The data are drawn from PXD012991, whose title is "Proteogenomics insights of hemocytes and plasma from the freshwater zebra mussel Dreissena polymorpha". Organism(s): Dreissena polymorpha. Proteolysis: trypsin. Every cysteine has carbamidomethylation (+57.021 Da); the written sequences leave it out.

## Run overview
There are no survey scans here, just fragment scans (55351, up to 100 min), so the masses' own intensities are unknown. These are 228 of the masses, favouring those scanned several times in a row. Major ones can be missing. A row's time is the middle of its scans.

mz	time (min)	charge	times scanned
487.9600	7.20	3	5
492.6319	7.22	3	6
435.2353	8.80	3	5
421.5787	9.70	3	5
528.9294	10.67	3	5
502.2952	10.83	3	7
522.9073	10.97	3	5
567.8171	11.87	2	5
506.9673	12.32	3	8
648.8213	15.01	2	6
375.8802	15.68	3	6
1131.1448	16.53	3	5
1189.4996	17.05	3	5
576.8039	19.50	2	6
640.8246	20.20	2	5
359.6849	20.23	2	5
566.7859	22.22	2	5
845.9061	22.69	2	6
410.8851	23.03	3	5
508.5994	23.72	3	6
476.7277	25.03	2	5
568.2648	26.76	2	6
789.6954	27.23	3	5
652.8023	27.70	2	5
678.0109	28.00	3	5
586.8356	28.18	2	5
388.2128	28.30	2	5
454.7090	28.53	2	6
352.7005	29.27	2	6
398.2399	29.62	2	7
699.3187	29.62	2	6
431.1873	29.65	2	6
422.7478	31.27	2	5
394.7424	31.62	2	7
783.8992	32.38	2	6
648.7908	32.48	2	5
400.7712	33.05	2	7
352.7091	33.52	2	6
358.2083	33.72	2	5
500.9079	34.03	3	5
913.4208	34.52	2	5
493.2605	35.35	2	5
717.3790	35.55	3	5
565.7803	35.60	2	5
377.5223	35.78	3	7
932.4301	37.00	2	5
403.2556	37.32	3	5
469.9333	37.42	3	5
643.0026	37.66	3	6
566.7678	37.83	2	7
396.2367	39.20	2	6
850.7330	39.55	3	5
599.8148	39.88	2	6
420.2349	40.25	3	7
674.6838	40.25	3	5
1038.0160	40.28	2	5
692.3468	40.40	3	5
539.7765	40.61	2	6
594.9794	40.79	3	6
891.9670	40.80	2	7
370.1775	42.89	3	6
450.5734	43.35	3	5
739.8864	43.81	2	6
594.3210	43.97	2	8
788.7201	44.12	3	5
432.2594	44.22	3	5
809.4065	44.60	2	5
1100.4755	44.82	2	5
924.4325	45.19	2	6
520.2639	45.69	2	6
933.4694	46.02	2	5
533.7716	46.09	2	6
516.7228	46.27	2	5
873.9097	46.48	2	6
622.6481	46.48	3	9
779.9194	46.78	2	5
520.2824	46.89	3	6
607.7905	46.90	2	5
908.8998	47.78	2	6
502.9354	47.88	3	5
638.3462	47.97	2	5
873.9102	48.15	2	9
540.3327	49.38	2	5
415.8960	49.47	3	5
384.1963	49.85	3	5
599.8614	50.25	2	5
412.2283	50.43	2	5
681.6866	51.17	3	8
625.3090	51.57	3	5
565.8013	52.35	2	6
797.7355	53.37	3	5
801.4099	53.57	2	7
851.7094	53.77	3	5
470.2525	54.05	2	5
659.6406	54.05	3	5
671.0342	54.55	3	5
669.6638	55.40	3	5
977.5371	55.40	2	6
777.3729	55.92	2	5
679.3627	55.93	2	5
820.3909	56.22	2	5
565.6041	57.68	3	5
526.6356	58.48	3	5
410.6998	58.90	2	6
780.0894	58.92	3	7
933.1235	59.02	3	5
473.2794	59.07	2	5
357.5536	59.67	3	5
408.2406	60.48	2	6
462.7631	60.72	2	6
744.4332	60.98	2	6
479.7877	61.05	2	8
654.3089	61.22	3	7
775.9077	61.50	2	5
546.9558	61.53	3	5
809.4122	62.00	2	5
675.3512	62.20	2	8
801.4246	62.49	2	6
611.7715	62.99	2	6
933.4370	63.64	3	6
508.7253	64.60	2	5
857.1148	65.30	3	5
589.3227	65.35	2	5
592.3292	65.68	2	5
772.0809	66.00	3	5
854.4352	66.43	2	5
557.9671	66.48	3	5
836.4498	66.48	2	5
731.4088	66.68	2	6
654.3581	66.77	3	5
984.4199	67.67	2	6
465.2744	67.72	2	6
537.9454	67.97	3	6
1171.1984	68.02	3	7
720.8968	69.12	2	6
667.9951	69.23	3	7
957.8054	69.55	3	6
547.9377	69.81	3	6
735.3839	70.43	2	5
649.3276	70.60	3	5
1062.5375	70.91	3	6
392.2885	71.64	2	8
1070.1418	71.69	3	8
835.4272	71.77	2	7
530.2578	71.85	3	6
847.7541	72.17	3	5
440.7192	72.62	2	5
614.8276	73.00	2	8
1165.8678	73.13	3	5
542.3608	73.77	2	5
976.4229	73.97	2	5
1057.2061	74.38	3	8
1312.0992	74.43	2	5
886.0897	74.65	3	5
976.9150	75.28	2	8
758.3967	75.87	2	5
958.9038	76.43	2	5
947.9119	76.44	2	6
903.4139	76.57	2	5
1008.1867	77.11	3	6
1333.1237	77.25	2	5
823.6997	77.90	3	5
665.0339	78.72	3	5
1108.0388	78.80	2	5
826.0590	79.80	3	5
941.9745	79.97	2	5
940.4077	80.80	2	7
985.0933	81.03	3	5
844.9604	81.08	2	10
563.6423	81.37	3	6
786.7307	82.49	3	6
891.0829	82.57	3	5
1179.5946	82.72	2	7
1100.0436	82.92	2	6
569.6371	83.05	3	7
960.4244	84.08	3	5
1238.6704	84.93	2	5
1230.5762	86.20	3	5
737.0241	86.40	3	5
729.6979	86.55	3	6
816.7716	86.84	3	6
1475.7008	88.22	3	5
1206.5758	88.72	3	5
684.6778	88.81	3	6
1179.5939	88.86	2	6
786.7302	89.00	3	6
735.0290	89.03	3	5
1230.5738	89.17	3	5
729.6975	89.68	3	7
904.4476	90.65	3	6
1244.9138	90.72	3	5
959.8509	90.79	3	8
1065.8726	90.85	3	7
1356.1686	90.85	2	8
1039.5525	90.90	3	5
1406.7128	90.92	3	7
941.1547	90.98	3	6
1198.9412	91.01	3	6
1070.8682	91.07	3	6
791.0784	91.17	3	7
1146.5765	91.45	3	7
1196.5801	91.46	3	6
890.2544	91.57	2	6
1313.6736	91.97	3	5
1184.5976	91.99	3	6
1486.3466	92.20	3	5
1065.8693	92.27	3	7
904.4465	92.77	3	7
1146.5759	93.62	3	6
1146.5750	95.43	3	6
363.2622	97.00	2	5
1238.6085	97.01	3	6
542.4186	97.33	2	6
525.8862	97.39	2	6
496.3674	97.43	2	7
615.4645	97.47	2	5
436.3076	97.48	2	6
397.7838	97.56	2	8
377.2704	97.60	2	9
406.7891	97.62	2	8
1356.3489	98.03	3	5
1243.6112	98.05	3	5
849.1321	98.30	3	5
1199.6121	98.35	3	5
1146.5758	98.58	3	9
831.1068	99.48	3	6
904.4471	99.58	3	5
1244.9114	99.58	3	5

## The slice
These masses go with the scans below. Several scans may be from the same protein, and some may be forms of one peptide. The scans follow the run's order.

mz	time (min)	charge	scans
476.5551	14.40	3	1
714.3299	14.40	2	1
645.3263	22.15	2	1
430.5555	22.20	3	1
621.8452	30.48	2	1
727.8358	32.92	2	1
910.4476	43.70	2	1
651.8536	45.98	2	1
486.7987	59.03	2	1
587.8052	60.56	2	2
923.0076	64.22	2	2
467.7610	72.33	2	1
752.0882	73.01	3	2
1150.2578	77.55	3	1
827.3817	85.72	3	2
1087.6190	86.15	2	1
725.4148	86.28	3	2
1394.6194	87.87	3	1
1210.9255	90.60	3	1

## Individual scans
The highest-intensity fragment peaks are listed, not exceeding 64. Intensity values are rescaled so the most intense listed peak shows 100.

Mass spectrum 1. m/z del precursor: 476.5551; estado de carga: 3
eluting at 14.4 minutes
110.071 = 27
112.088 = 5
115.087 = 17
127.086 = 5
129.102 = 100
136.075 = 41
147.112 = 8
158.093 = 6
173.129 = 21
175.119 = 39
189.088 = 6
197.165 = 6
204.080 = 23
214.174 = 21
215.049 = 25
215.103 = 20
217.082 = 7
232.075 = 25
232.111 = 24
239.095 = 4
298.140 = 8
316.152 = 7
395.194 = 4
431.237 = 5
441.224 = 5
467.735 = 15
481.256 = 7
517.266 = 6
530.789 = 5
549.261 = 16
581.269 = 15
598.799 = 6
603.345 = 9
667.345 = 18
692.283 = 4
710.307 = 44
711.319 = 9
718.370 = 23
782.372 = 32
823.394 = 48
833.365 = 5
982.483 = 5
Ions assigned: 147.112 = y1 | 395.194 = y3 | 667.345 = y6 | 782.372 = y7 | 441.224 = y8²⁺ | 982.483 = y9 | 549.261 = y10²⁺ | 598.799 = y11²⁺ | 232.075 = b2 | 129.102 = y1-H2O | 603.345 = y6-CH4SO | 718.370 = y7-CH4SO | 204.080 = a2
ID: ACVDTVDSGKM[+15.9949]TK, firm
Protein: Isocitrate dehydrogenase [NADP] (DPMN_020982, A0A9D4NM55)

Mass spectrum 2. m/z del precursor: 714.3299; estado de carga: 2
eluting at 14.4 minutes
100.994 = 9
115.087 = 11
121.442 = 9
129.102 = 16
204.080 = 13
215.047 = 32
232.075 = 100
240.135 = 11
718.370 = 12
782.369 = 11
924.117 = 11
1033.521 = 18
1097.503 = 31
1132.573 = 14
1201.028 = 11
Ions assigned: 782.369 = y7 | 1097.503 = y10 | 232.075 = b2 | 129.102 = y1-H2O | 718.370 = y7-CH4SO | 1033.521 = y10-CH4SO | 204.080 = a2
ID: ACVDTVDSGKM[+15.9949]TK, good
Protein: Isocitrate dehydrogenase [NADP] (DPMN_020982, A0A9D4NM55)

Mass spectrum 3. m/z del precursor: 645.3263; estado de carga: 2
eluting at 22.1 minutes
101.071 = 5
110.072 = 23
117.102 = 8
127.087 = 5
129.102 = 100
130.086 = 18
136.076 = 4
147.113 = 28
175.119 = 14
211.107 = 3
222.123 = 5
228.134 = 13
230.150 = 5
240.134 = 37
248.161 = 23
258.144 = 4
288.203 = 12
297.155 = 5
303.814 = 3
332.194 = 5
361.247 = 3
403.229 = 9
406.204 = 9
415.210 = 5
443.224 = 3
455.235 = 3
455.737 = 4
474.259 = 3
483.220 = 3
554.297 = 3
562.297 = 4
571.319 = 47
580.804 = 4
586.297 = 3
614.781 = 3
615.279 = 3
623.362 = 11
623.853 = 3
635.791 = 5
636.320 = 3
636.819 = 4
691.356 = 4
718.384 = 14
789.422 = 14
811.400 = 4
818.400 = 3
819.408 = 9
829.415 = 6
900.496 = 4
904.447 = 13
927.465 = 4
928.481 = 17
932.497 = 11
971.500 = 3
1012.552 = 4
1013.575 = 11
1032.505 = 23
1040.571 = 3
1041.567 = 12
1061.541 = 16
Ions assigned: 147.113 = y1 | 332.194 = y3 | 403.229 = y4 | 474.259 = y5 | 571.319 = y6 | 718.384 = y7 | 789.422 = y8 | 904.447 = y9 | 1032.505 = y11 | 580.804 = y12²⁺ | 258.144 = b2 | 129.102 = y1-H2O | 130.086 = y1-NH3 | 554.297 = y6-NH3 | 240.134 = b2-H2O | 297.155 = b3-H2O | 483.220 = b5-H2O | 230.150 = a2 | 636.320 = parent-H2O²⁺ | 636.819 = parent-NH3²⁺ | 101.071 = imm(Q)
ID: EKGADAFPAAGQK, firm
Protein: UV excision repair protein RAD23 (DPMN_084729, A0A9D4BJI7)

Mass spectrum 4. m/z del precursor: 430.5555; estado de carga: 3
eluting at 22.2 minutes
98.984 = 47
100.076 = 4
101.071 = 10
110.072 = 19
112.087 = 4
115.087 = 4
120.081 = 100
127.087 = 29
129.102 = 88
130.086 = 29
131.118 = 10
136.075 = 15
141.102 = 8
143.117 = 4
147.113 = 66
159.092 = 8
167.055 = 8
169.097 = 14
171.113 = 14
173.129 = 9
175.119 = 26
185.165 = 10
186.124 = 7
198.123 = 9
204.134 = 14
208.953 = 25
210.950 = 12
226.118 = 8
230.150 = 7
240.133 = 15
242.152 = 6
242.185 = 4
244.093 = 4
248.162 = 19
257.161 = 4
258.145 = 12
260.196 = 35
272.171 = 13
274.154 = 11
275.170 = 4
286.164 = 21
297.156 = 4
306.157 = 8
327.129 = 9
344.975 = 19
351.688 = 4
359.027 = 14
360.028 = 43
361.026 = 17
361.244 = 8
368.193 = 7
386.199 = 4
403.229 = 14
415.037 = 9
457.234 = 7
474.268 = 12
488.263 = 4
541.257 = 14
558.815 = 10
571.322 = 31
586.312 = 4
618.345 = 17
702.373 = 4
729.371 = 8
The same neutral mass as scan 3, at another charge and at about the same time. Shared peaks include that scan's b2, y1, y4, y5 and y6.
Ions assigned: 147.113 = y1 | 275.170 = y2 | 403.229 = y4 | 474.268 = y5 | 571.322 = y6 | 286.164 = y6²⁺ | 258.145 = b2 | 386.199 = b4 | 129.102 = y1-H2O | 130.086 = y1-NH3 | 257.161 = y2-H2O | 457.234 = y5-NH3 | 240.133 = b2-H2O | 297.156 = b3-H2O | 368.193 = b4-H2O | 230.150 = a2 | 244.093 = internal GAD | 101.071 = imm(Q) | 120.081 = imm(F)
ID: EKGADAFPAAGQK, firm
Protein: UV excision repair protein RAD23 (DPMN_084729, A0A9D4BJI7)

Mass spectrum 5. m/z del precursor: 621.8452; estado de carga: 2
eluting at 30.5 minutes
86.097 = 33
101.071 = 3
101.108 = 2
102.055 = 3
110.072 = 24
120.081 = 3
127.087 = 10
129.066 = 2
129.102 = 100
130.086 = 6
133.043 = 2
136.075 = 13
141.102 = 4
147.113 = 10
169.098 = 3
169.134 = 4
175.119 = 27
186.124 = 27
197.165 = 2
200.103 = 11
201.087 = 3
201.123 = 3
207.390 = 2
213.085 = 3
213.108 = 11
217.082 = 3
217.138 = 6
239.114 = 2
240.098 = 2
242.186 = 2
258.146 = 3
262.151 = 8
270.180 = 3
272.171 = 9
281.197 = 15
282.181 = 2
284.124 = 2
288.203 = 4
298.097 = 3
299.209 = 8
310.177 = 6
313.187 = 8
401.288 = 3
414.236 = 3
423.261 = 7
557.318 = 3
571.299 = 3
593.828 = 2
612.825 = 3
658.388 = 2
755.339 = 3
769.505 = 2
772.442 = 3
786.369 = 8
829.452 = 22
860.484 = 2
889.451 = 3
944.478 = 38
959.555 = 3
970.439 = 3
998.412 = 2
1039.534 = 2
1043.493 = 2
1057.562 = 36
Ions assigned: 175.119 = y1 | 288.203 = y2 | 401.288 = y3 | 658.388 = y5 | 829.452 = y7 | 944.478 = y8 | 1057.562 = y9 | 186.124 = b2 | 299.209 = b3 | 414.236 = b4 | 169.098 = b2-NH3 | 281.197 = b3-H2O | 282.181 = b3-NH3 | 242.186 = internal KL | 86.097 = imm(L/I) | 101.071 = imm(Q) | 101.108 = imm(K) | 102.055 = imm(E)
ID: GKLDGNQELIR, firm
Protein: Isocitrate dehydrogenase [NADP] (DPMN_020982, A0A9D4NM55)

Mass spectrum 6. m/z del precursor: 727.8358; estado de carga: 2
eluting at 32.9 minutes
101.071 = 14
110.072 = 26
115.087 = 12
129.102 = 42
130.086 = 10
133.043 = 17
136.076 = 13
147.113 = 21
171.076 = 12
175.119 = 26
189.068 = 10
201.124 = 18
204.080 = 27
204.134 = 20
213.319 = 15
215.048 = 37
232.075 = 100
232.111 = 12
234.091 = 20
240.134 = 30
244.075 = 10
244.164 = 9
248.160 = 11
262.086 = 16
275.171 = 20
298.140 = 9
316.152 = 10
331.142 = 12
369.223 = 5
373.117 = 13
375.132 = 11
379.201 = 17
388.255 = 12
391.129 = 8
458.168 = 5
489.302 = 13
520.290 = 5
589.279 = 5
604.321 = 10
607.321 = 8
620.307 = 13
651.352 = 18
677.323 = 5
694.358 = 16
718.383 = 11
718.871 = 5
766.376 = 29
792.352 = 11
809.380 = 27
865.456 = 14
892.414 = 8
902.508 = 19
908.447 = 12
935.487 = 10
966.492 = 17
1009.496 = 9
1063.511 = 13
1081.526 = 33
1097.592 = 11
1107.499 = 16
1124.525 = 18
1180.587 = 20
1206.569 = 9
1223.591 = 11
Compared with scan 2, the neutral mass is about 27.01 Da heavier. The peaks in common include scan 2's b2. Moved by the same mass: that scan's y7 to 809.380, y10 to 1124.525.
Ions assigned: 147.113 = y1 | 248.160 = y2 | 379.201 = y3 | 607.321 = y5 | 694.358 = y6 | 809.380 = y7 | 908.447 = y8 | 1009.496 = y9 | 1124.525 = y10 | 1223.591 = y11 | 232.075 = b2 | 331.142 = b3 | 129.102 = y1-H2O | 130.086 = y1-NH3 | 677.323 = y6-NH3 | 792.352 = y7-NH3 | 1107.499 = y10-NH3 | 1206.569 = y11-NH3 | 204.080 = a2 | 375.132 = internal CVD | 133.043 = imm(C(cam))
ID: ACVDTVDSGK[+43.0058]MTK, good
Protein: Isocitrate dehydrogenase [NADP] (DPMN_020982, A0A9D4NM55)

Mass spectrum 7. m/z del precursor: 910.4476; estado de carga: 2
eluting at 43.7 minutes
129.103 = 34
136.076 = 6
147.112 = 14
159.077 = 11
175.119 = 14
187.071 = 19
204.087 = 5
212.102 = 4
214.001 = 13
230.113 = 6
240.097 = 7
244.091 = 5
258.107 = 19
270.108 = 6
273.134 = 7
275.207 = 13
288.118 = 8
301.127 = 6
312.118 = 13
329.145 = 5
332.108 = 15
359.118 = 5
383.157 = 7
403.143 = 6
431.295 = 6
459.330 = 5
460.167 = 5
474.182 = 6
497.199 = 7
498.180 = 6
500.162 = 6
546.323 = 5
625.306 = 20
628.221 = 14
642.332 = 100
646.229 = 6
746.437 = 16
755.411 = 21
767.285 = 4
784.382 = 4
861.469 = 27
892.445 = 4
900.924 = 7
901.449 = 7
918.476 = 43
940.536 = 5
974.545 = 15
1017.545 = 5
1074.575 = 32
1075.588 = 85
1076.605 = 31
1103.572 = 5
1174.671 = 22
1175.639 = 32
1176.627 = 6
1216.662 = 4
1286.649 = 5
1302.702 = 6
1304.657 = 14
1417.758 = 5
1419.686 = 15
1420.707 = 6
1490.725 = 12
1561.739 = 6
Ions assigned: 147.112 = y1 | 275.207 = y2 | 459.330 = y4 | 746.437 = y7 | 861.469 = y8 | 974.545 = y9 | 1075.588 = y10 | 1174.671 = y11 | 1302.702 = y12 | 1417.758 = y13 | 187.071 = b2 | 288.118 = b3 | 403.143 = b4 | 646.229 = b6 | 129.103 = y1-H2O | 270.108 = b3-H2O | 500.162 = b5-H2O | 628.221 = b6-H2O | 159.077 = a2 | 901.449 = parent-H2O²⁺ | 332.108 = internal TDD | 359.118 = internal DDQ | 460.167 = internal TDDQ
ID: DATDDQVTIDSAEAIKK, firm
Protein: Isocitrate dehydrogenase [NADP] (DPMN_020982, A0A9D4NM55)

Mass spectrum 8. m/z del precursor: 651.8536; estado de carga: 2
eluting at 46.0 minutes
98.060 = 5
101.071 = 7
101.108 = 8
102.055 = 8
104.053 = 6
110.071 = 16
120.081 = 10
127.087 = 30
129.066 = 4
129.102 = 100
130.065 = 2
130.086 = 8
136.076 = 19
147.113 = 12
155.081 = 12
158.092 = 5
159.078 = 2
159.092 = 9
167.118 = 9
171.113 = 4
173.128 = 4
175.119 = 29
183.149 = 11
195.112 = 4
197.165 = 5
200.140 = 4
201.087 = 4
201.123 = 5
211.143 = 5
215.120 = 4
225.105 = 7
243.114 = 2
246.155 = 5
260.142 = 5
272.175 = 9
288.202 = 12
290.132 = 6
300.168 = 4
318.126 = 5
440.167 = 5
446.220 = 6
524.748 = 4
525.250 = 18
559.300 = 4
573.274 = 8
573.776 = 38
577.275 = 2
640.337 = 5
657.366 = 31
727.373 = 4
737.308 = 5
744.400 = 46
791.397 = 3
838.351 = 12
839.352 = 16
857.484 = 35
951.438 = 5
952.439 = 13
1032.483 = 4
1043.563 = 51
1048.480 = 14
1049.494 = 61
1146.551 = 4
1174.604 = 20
Ions assigned: 175.119 = y1 | 288.202 = y2 | 657.366 = y6 | 744.400 = y7 | 857.484 = y8 | 1043.563 = y9 | 1174.604 = y10 | 260.142 = b2 | 446.220 = b3 | 559.300 = b4 | 158.092 = y1-NH3 | 640.337 = y6-NH3 | 727.373 = y7-NH3 | 243.114 = b2-NH3 | 101.108 = a1 | 104.053 = imm(M) | 159.092 = imm(W)
ID: KMWLSPNGTLR, firm
Protein: Isocitrate dehydrogenase [NADP] (DPMN_020982, A0A9D4NM55)
Probable co-eluting peptide: VGPPLTCCEIR [z=2] - 577.275 = y4 | 737.308 = y5 | 838.351 = y6 | 951.438 = y7

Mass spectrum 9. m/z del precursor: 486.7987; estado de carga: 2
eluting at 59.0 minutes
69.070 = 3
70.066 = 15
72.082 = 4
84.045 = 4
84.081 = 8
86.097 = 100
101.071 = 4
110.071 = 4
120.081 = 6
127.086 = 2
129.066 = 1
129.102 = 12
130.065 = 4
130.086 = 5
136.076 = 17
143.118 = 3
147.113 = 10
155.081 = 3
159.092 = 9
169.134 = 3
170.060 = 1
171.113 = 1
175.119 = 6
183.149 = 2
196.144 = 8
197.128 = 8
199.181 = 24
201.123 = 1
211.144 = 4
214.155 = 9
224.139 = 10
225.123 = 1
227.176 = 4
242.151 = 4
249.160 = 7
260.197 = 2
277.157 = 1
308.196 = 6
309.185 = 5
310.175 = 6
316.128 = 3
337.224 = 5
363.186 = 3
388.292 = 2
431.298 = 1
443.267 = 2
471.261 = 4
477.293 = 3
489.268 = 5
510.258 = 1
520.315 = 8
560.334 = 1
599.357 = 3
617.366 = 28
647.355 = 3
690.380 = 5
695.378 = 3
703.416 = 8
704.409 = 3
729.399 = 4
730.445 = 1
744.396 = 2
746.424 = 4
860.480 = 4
Ions assigned: 147.113 = y1 | 310.175 = y2 | 520.315 = y4 | 617.366 = y5 | 309.185 = y5²⁺ | 730.445 = y6 | 242.151 = b2 | 129.102 = y1-H2O | 130.086 = y1-NH3 | 224.139 = b2-H2O | 225.123 = b2-NH3 | 337.224 = b3-H2O | 101.071 = a1 | 214.155 = a2 | 477.293 = parent-H2O²⁺ | 183.149 = internal IP-CO | 199.181 = internal LI-CO | 211.144 = internal IP | 227.176 = internal LI | 249.160 = internal LY-CO | 277.157 = internal LY | 308.196 = internal IPP | 471.261 = internal PPLY | 70.066 = imm(P) | 84.045 = imm(Q-NH3) | 84.081 = imm(K-NH3) | 86.097 = imm(L/I) | 136.076 = imm(Y)
ID: QLIPPLYK selected as M+1, fair
Protein: Formimidoyltransferase-cyclodeaminase (DPMN_065497, A0A9D3YTN5), if the peptide is right

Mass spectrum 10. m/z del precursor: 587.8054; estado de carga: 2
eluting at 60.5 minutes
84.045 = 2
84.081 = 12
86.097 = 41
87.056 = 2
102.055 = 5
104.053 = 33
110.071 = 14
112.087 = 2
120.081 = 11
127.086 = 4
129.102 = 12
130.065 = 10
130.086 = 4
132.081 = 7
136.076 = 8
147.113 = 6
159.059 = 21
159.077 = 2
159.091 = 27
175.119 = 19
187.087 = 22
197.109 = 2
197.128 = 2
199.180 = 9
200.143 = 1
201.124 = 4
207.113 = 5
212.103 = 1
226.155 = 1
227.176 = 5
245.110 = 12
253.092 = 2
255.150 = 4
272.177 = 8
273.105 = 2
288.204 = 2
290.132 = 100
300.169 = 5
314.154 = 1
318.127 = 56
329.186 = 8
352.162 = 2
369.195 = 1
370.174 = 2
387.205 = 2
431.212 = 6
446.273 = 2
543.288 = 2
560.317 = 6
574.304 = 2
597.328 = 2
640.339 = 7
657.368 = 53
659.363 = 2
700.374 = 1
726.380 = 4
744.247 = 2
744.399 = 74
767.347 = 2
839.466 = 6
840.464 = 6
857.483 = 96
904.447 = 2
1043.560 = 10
Compared with scan 8, the neutral mass is about 128.10 Da lighter. Recurring here: scan 8's y1, y2, y6, y7, y8 and y9. Moved by the same mass: that scan's b3 to 318.127 (b2 here), b4 to 431.212 (b3 here).
Ions assigned: 175.119 = y1 | 288.204 = y2 | 446.273 = y4 | 560.317 = y5 | 657.368 = y6 | 329.186 = y6²⁺ | 744.399 = y7 | 857.483 = y8 | 1043.560 = y9 | 318.127 = b2 | 431.212 = b3 | 543.288 = y5-NH3 | 640.339 = y6-NH3 | 726.380 = y7-H2O | 839.466 = y8-H2O | 840.464 = y8-NH3 | 290.132 = a2 | 159.077 = internal GT | 201.124 = internal LS | 212.103 = internal PN | 272.177 = internal WL-CO | 300.169 = internal WL | 370.174 = internal PNGT | 387.205 = internal WLS | 86.097 = imm(L/I) | 87.056 = imm(N) | 104.053 = imm(M) | 112.087 = imm(R-NH3) | 159.091 = imm(W)
ID: MWLSPNGTLR, firm
Protein: Isocitrate dehydrogenase [NADP] (DPMN_020982, A0A9D4NM55)

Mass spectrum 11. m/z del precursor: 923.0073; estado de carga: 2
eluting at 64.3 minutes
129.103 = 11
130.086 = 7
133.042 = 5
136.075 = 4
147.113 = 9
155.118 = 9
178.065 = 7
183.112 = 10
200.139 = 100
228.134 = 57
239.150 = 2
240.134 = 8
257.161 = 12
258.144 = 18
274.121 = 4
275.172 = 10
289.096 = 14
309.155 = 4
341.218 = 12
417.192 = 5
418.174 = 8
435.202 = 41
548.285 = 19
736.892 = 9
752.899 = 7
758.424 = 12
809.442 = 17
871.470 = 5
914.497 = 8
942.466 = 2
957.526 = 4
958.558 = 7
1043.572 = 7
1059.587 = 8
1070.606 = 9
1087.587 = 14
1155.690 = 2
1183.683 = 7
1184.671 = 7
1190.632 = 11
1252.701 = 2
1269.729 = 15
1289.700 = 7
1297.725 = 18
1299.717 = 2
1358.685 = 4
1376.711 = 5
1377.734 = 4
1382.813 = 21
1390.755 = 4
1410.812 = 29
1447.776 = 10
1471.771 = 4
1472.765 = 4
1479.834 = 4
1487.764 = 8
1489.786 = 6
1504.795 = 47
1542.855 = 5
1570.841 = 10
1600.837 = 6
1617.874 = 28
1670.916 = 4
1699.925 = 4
Ions assigned: 147.113 = y1 | 275.172 = y2 | 435.202 = y3 | 548.285 = y4 | 758.424 = y6 | 1043.572 = y8 | 1190.632 = y9 | 1289.700 = y10 | 1390.755 = y11 | 1447.776 = y12 | 1504.795 = y13 | 752.899 = y13²⁺ | 1617.874 = y14 | 809.442 = y14²⁺ | 228.134 = b2 | 341.218 = b3 | 1087.587 = b10 | 1297.725 = b12 | 1410.812 = b13 | 1570.841 = b14 | 129.103 = y1-H2O | 130.086 = y1-NH3 | 257.161 = y2-H2O | 258.144 = y2-NH3 | 417.192 = y3-H2O | 418.174 = y3-NH3 | 1487.764 = y13-NH3 | 1600.837 = y14-NH3 | 200.139 = a2 | 1269.729 = a12 | 1382.813 = a13 | 1542.855 = a14 | 914.497 = parent-NH3²⁺ | 274.121 = internal IC | 289.096 = internal CQ | 133.042 = imm(C(cam))
ID: NILGGTVFREPIICQK, firm
Protein: Isocitrate dehydrogenase [NADP] (DPMN_020982, A0A9D4NM55)

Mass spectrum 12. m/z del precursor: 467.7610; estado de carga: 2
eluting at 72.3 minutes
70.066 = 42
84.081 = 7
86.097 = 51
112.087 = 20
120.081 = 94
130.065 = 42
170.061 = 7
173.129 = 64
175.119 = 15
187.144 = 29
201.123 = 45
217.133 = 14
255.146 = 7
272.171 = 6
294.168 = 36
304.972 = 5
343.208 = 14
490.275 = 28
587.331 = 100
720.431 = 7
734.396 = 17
Ions assigned: 175.119 = y1 | 272.171 = y2 | 343.208 = y3 | 490.275 = y4 | 587.331 = y5 | 294.168 = y5²⁺ | 734.396 = y6 | 201.123 = b2 | 255.146 = y2-NH3 | 173.129 = a2 | 70.066 = imm(P) | 86.097 = imm(L/I) | 112.087 = imm(R-NH3) | 120.081 = imm(F)
ID: SLFPFAPR, firm
Protein: Nibrin (DPMN_178000, A0A9D4IIA2)

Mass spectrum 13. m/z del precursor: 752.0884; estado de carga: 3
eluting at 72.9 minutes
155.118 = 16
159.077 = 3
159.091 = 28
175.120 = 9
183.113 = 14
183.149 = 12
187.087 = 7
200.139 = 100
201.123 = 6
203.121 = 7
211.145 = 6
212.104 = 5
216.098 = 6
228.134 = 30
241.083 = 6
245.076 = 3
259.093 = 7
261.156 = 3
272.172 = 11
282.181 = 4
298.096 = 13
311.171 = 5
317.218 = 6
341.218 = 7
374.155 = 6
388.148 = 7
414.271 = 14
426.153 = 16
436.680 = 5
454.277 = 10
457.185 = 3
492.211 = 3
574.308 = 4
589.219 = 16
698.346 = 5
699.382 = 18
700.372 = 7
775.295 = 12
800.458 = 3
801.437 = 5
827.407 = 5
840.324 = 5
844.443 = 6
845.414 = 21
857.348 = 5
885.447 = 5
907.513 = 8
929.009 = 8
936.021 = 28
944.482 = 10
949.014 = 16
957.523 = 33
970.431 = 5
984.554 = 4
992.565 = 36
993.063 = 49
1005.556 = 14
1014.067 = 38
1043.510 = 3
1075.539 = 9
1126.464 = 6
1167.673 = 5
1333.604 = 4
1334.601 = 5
Relative to scan 11, this peptide measures about 409.24 Da heavier. Recurring here: scan 11's b2 and b3. Shifted by that mass, divided by the ion's charge: that scan's y3 to 844.443 (y6 here), y4 to 957.523 (y7 here), y6 to 1167.673 (y9 here), y14²⁺ to 1014.067 (y17²⁺ here).
Ions assigned: 175.120 = y1 | 272.172 = y2 | 844.443 = y6 | 957.523 = y7 | 1167.673 = y9 | 800.458 = y12²⁺ | 929.009 = y15²⁺ | 1014.067 = y17²⁺ | 228.134 = b2 | 341.218 = b3 | 827.407 = y6-NH3 | 949.014 = y16-NH3²⁺ | 1005.556 = y17-NH3²⁺ | 200.139 = a2 | 216.098 = internal GGT
ID: NILGGTVFREPIICQK[+43.0058]IPR, fair
Protein: Isocitrate dehydrogenase [NADP] (DPMN_020982, A0A9D4NM55), if the peptide is right

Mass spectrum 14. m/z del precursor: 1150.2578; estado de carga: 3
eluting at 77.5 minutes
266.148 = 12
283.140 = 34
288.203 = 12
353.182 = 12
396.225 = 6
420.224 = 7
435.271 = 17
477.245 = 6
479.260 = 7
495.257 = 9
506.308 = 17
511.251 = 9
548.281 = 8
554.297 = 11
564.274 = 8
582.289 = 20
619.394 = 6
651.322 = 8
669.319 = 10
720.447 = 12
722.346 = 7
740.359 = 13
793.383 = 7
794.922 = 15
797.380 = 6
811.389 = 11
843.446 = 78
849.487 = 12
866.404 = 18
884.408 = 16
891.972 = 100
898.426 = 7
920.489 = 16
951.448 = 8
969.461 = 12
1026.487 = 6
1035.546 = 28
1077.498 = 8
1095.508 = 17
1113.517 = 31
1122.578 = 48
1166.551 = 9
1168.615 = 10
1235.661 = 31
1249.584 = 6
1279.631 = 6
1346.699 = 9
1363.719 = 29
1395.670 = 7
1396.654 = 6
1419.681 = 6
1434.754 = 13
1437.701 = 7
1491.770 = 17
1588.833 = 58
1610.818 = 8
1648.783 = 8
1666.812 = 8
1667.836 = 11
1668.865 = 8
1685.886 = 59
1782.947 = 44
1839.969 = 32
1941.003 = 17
Ions assigned: 288.203 = y2 | 435.271 = y3 | 506.308 = y4 | 619.394 = y5 | 720.447 = y6 | 849.487 = y7 | 1035.546 = y9 | 1122.578 = y10 | 1235.661 = y11 | 1363.719 = y12 | 1434.754 = y13 | 1491.770 = y14 | 1588.833 = y15 | 794.922 = y15²⁺ | 1685.886 = y16 | 843.446 = y16²⁺ | 1782.947 = y17 | 891.972 = y17²⁺ | 1839.969 = y18 | 920.489 = y18²⁺ | 1941.003 = y19 | 1168.615 = y23²⁺ | 495.257 = b6 | 582.289 = b7 | 740.359 = b9 | 811.389 = b10 | 898.426 = b11 | 969.461 = b12 | 1026.487 = b13 | 1113.517 = b14 | 1666.812 = b20 | 1346.699 = y12-NH3 | 1668.865 = y16-NH3 | 477.245 = b6-H2O | 564.274 = b7-H2O | 722.346 = b9-H2O | 793.383 = b10-H2O | 951.448 = b12-H2O | 1095.508 = b14-H2O | 1249.584 = b16-H2O | 1648.783 = b20-H2O | 554.297 = a7 | 266.148 = internal APP | 283.140 = internal PGQ | 353.182 = internal PPAS | 396.225 = internal PGQL | 420.224 = internal PPPGA | 511.251 = internal PPASGT | 548.281 = internal PPPGAQ
ID: TGAPPASGTASAGSPGQLTGPPPGAQLSGEETLAFLR, good
Protein: UV excision repair protein RAD23 (DPMN_084729, A0A9D4BJI7)

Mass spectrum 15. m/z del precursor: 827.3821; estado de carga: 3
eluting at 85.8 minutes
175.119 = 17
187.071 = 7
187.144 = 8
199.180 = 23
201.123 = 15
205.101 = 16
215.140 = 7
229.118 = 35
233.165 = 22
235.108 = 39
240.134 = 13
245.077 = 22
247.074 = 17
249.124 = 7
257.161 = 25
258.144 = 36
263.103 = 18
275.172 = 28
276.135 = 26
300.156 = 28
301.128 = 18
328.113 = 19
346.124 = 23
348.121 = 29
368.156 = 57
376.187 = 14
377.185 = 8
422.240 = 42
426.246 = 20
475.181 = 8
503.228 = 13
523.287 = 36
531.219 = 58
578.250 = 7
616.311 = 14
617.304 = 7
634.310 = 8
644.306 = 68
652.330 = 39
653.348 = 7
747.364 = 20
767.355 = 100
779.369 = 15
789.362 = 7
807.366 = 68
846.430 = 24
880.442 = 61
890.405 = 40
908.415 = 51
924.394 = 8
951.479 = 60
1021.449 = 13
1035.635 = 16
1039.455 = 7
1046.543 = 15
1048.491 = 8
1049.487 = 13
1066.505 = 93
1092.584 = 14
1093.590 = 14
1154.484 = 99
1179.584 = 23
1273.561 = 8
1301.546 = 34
Ions assigned: 275.172 = y2 | 422.240 = y3 | 523.287 = y4 | 652.330 = y5 | 767.355 = y6 | 880.442 = y7 | 951.479 = y8 | 1066.505 = y9 | 1179.584 = y10 | 368.156 = b3 | 531.219 = b4 | 644.306 = b5 | 807.366 = b6 | 908.415 = b7 | 1039.455 = b8 | 1154.484 = b9 | 1301.546 = b10 | 257.161 = y2-H2O | 258.144 = y2-NH3 | 1048.491 = y9-H2O | 1049.487 = y9-NH3 | 789.362 = b6-H2O | 890.405 = b7-H2O | 1021.449 = b8-H2O | 503.228 = a4 | 616.311 = a5 | 779.369 = a6 | 1273.561 = a10 | 187.071 = internal DA | 201.123 = internal LD-CO | 229.118 = internal LD | 235.108 = internal DF-CO | 245.077 = internal DE | 247.074 = internal MD | 249.124 = internal TF | 263.103 = internal DF | 276.135 = internal FQ | 300.156 = internal LDA | 301.128 = internal HY | 328.113 = internal DET-H2O | 346.124 = internal DET | 348.121 = internal TMD | 376.187 = internal DFL | 377.185 = internal TFQ
ID: TEHYLYTMDFLDAIDETFQK, firm
Protein: Isocitrate dehydrogenase [NADP] (DPMN_020982, A0A9D4NM55)

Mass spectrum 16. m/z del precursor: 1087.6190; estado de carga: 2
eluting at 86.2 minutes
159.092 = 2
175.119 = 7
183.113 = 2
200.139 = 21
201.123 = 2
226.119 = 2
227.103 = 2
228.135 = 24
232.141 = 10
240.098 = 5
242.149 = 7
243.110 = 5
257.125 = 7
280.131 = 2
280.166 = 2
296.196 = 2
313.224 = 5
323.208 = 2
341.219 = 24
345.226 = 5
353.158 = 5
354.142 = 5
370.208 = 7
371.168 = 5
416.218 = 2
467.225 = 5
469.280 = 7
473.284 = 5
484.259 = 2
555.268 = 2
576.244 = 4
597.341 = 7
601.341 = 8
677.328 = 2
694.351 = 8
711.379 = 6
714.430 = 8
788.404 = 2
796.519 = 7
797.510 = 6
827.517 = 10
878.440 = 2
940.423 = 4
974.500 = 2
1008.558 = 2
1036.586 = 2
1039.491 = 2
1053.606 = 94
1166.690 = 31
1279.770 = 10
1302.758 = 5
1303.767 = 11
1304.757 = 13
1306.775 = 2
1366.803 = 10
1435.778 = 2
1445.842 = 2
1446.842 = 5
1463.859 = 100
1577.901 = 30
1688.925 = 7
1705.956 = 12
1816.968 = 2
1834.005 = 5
Ions assigned: 175.119 = y1 | 232.141 = y2 | 345.226 = y3 | 473.284 = y4 | 601.341 = y5 | 714.430 = y6 | 827.517 = y7 | 1053.606 = y9 | 1166.690 = y10 | 1279.770 = y11 | 1366.803 = y12 | 1463.859 = y13 | 1577.901 = y14 | 1705.956 = y15 | 1834.005 = y16 | 228.135 = b2 | 341.219 = b3 | 469.280 = b4 | 597.341 = b5 | 711.379 = b6 | 1008.558 = b9 | 1036.586 = y9-NH3 | 1445.842 = y13-H2O | 1446.842 = y13-NH3 | 1688.925 = y15-NH3 | 323.208 = b3-H2O | 694.351 = b6-NH3 | 878.440 = b8-NH3 | 200.139 = a2 | 313.224 = a3 | 183.113 = internal SL-H2O | 201.123 = internal SL | 227.103 = internal PE | 242.149 = internal LQ | 243.110 = internal QN | 257.125 = internal QQ | 370.208 = internal LQQ | 371.168 = internal QQN
ID: NLLQQNPSLLPELLQQIGR, firm
Protein: UV excision repair protein RAD23 (DPMN_084729, A0A9D4BJI7)

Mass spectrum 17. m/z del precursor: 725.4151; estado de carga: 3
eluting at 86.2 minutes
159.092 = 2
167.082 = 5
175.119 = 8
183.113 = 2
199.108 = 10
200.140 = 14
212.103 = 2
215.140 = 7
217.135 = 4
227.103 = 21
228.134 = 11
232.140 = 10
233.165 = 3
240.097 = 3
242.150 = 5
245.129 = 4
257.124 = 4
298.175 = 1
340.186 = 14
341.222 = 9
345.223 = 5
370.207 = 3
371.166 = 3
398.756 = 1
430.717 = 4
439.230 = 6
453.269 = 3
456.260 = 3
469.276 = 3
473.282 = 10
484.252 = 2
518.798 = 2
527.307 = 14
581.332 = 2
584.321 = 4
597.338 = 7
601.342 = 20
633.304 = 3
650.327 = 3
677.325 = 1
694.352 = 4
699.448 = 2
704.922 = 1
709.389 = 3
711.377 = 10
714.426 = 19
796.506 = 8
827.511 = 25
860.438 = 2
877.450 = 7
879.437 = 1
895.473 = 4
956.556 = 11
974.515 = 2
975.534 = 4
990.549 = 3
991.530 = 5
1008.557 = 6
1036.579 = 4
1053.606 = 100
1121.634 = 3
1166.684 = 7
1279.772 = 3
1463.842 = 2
Same neutral mass as scan 16, at another charge and at about the same time. Recurring here: scan 16's y4, y5, y6, y7, y9, y10, y11 and y13.
Ions assigned: 175.119 = y1 | 232.140 = y2 | 345.223 = y3 | 473.282 = y4 | 601.342 = y5 | 714.426 = y6 | 827.511 = y7 | 956.556 = y8 | 1053.606 = y9 | 527.307 = y9²⁺ | 1166.684 = y10 | 1279.772 = y11 | 1463.842 = y13 | 228.134 = b2 | 341.222 = b3 | 469.276 = b4 | 597.338 = b5 | 711.377 = b6 | 895.473 = b8 | 1008.557 = b9 | 1121.634 = b10 | 456.260 = y4-NH3 | 584.321 = y5-NH3 | 1036.579 = y9-NH3 | 518.798 = y9-NH3²⁺ | 694.352 = b6-NH3 | 877.450 = b8-H2O | 990.549 = b9-H2O | 991.530 = b9-NH3 | 200.140 = a2 | 199.108 = internal PE-CO | 212.103 = internal NP | 227.103 = internal PE | 242.150 = internal LQ | 257.124 = internal QQ | 298.175 = internal PSL | 340.186 = internal LPE | 370.207 = internal LQQ | 371.166 = internal QQN | 453.269 = internal LLPE | 484.252 = internal LQQN | 581.332 = internal PELLQ | 709.389 = internal PELLQQ
ID: NLLQQNPSLLPELLQQIGR, firm
Protein: UV excision repair protein RAD23 (DPMN_084729, A0A9D4BJI7)

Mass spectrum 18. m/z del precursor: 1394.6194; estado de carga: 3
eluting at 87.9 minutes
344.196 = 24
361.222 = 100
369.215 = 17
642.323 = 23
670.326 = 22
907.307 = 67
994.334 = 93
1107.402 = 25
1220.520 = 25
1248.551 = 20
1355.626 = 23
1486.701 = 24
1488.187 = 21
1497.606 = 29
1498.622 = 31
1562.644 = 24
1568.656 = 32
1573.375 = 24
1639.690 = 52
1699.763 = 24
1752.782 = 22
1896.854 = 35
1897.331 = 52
Ions assigned: 907.307 = y8 | 994.334 = y9 | 1107.402 = y10 | 1220.520 = y11 | 1497.606 = y13 | 1568.656 = y14 | 1639.690 = y15 | 1752.782 = y16 | 1896.854 = y33²⁺ | 670.326 = internal PEGLCI | 1498.622 = y13+i
ID: ALGFPEGLCIQAYFACEKN[+0.9840]EELAANYLLSHGFDDDDS selected as M+1, tentative; ALGFPEGLCIQ[+0.9840]AYFACEKNEELAANYLLSHGFDDDDS selected as M+1, speculative; ALGFPEGLCIQAYFACEKNEELAANYLLSHGFDDDDS selected as M+2, speculative
A deamidated peptide is hard to tell from a heavier isotope of the unmodified one.
Protein: UV excision repair protein RAD23 (DPMN_084729, A0A9D4BJI7)

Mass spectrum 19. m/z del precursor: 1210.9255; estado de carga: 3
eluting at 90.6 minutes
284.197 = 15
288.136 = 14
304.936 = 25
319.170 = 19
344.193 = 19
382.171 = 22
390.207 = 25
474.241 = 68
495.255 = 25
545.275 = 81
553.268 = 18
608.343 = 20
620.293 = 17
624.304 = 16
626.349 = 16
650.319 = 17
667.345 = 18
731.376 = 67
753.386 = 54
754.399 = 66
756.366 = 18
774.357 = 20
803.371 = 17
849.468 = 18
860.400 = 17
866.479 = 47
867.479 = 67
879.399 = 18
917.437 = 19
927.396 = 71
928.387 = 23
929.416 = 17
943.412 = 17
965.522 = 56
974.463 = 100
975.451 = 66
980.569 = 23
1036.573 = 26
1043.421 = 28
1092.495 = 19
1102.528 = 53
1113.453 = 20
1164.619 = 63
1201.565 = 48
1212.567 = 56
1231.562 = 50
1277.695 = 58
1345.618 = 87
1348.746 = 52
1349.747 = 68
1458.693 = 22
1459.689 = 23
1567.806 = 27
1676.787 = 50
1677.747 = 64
Ions assigned: 474.241 = y5 | 545.275 = y6 | 731.376 = y8 | 917.437 = y10 | 974.463 = y11 | 1102.528 = y12 | 1231.562 = y13 | 1345.618 = y14 | 1458.693 = y15 | 1676.787 = y17 | 626.349 = b6 | 754.399 = b7 | 867.479 = b8 | 980.569 = b9 | 382.171 = b4-H2O | 495.255 = b5-H2O | 608.343 = b6-H2O | 849.468 = b8-H2O | 1459.689 = y15+i
ID: SNPTLLQLISQNQEQFISMLNEQGGESVAGGQGR, good
Protein: UV excision repair protein RAD23 (DPMN_084729, A0A9D4BJI7)

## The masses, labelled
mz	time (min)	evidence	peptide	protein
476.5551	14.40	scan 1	ACVDTVDSGKM[+15.9949]TK	Isocitrate dehydrogenase [NADP] (A0A9D4NM55)
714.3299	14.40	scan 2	ACVDTVDSGKM[+15.9949]TK	Isocitrate dehydrogenase [NADP] (A0A9D4NM55)
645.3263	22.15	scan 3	EKGADAFPAAGQK	UV excision repair protein RAD23 (A0A9D4BJI7)
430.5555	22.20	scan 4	EKGADAFPAAGQK	UV excision repair protein RAD23 (A0A9D4BJI7)
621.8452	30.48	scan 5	GKLDGNQELIR	Isocitrate dehydrogenase [NADP] (A0A9D4NM55)
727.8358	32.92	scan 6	ACVDTVDSGK[+43.0058]MTK	Isocitrate dehydrogenase [NADP] (A0A9D4NM55)
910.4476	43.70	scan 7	DATDDQVTIDSAEAIKK	Isocitrate dehydrogenase [NADP] (A0A9D4NM55)
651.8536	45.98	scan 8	KMWLSPNGTLR	Isocitrate dehydrogenase [NADP] (A0A9D4NM55)
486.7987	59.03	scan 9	QLIPPLYK selected as M+1 (uncertain)	Formimidoyltransferase-cyclodeaminase (A0A9D3YTN5), if the peptide is right
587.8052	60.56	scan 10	MWLSPNGTLR	Isocitrate dehydrogenase [NADP] (A0A9D4NM55)
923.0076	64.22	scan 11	NILGGTVFREPIICQK	Isocitrate dehydrogenase [NADP] (A0A9D4NM55)
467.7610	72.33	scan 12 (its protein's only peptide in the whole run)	SLFPFAPR	Nibrin (A0A9D4IIA2) (rests on one peptide)
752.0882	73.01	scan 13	NILGGTVFREPIICQK[+43.0058]IPR (uncertain)	Isocitrate dehydrogenase [NADP] (A0A9D4NM55), if the peptide is right
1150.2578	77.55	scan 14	TGAPPASGTASAGSPGQLTGPPPGAQLSGEETLAFLR	UV excision repair protein RAD23 (A0A9D4BJI7)
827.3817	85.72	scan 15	TEHYLYTMDFLDAIDETFQK	Isocitrate dehydrogenase [NADP] (A0A9D4NM55)
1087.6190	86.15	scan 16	NLLQQNPSLLPELLQQIGR	UV excision repair protein RAD23 (A0A9D4BJI7)
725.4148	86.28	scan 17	NLLQQNPSLLPELLQQIGR	UV excision repair protein RAD23 (A0A9D4BJI7)
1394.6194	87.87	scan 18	ALGFPEGLCIQAYFACEKN[+0.9840]EELAANYLLSHGFDDDDS selected as M+1 (uncertain)	UV excision repair protein RAD23 (A0A9D4BJI7)
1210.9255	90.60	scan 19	SNPTLLQLISQNQEQFISMLNEQGGESVAGGQGR	UV excision repair protein RAD23 (A0A9D4BJI7)

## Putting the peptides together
- Scans 1, 2, 5, 6, 7, 8, 10, 11 and 15: 7 peptides of Isocitrate dehydrogenase [NADP] (DPMN_020982, A0A9D4NM55). These scans cover residues 88-104, 128-154, 381-391, 399-411 and 425-444 of its 448 residues. Scan 13 may belong here too.
- Scans 3, 4, 14, 16, 17, 18 and 19: 5 peptides of UV excision repair protein RAD23 (DPMN_084729, A0A9D4BJI7). These scans cover residues 33-45, 248-284, 294-346 and 368-404 of its 404 residues.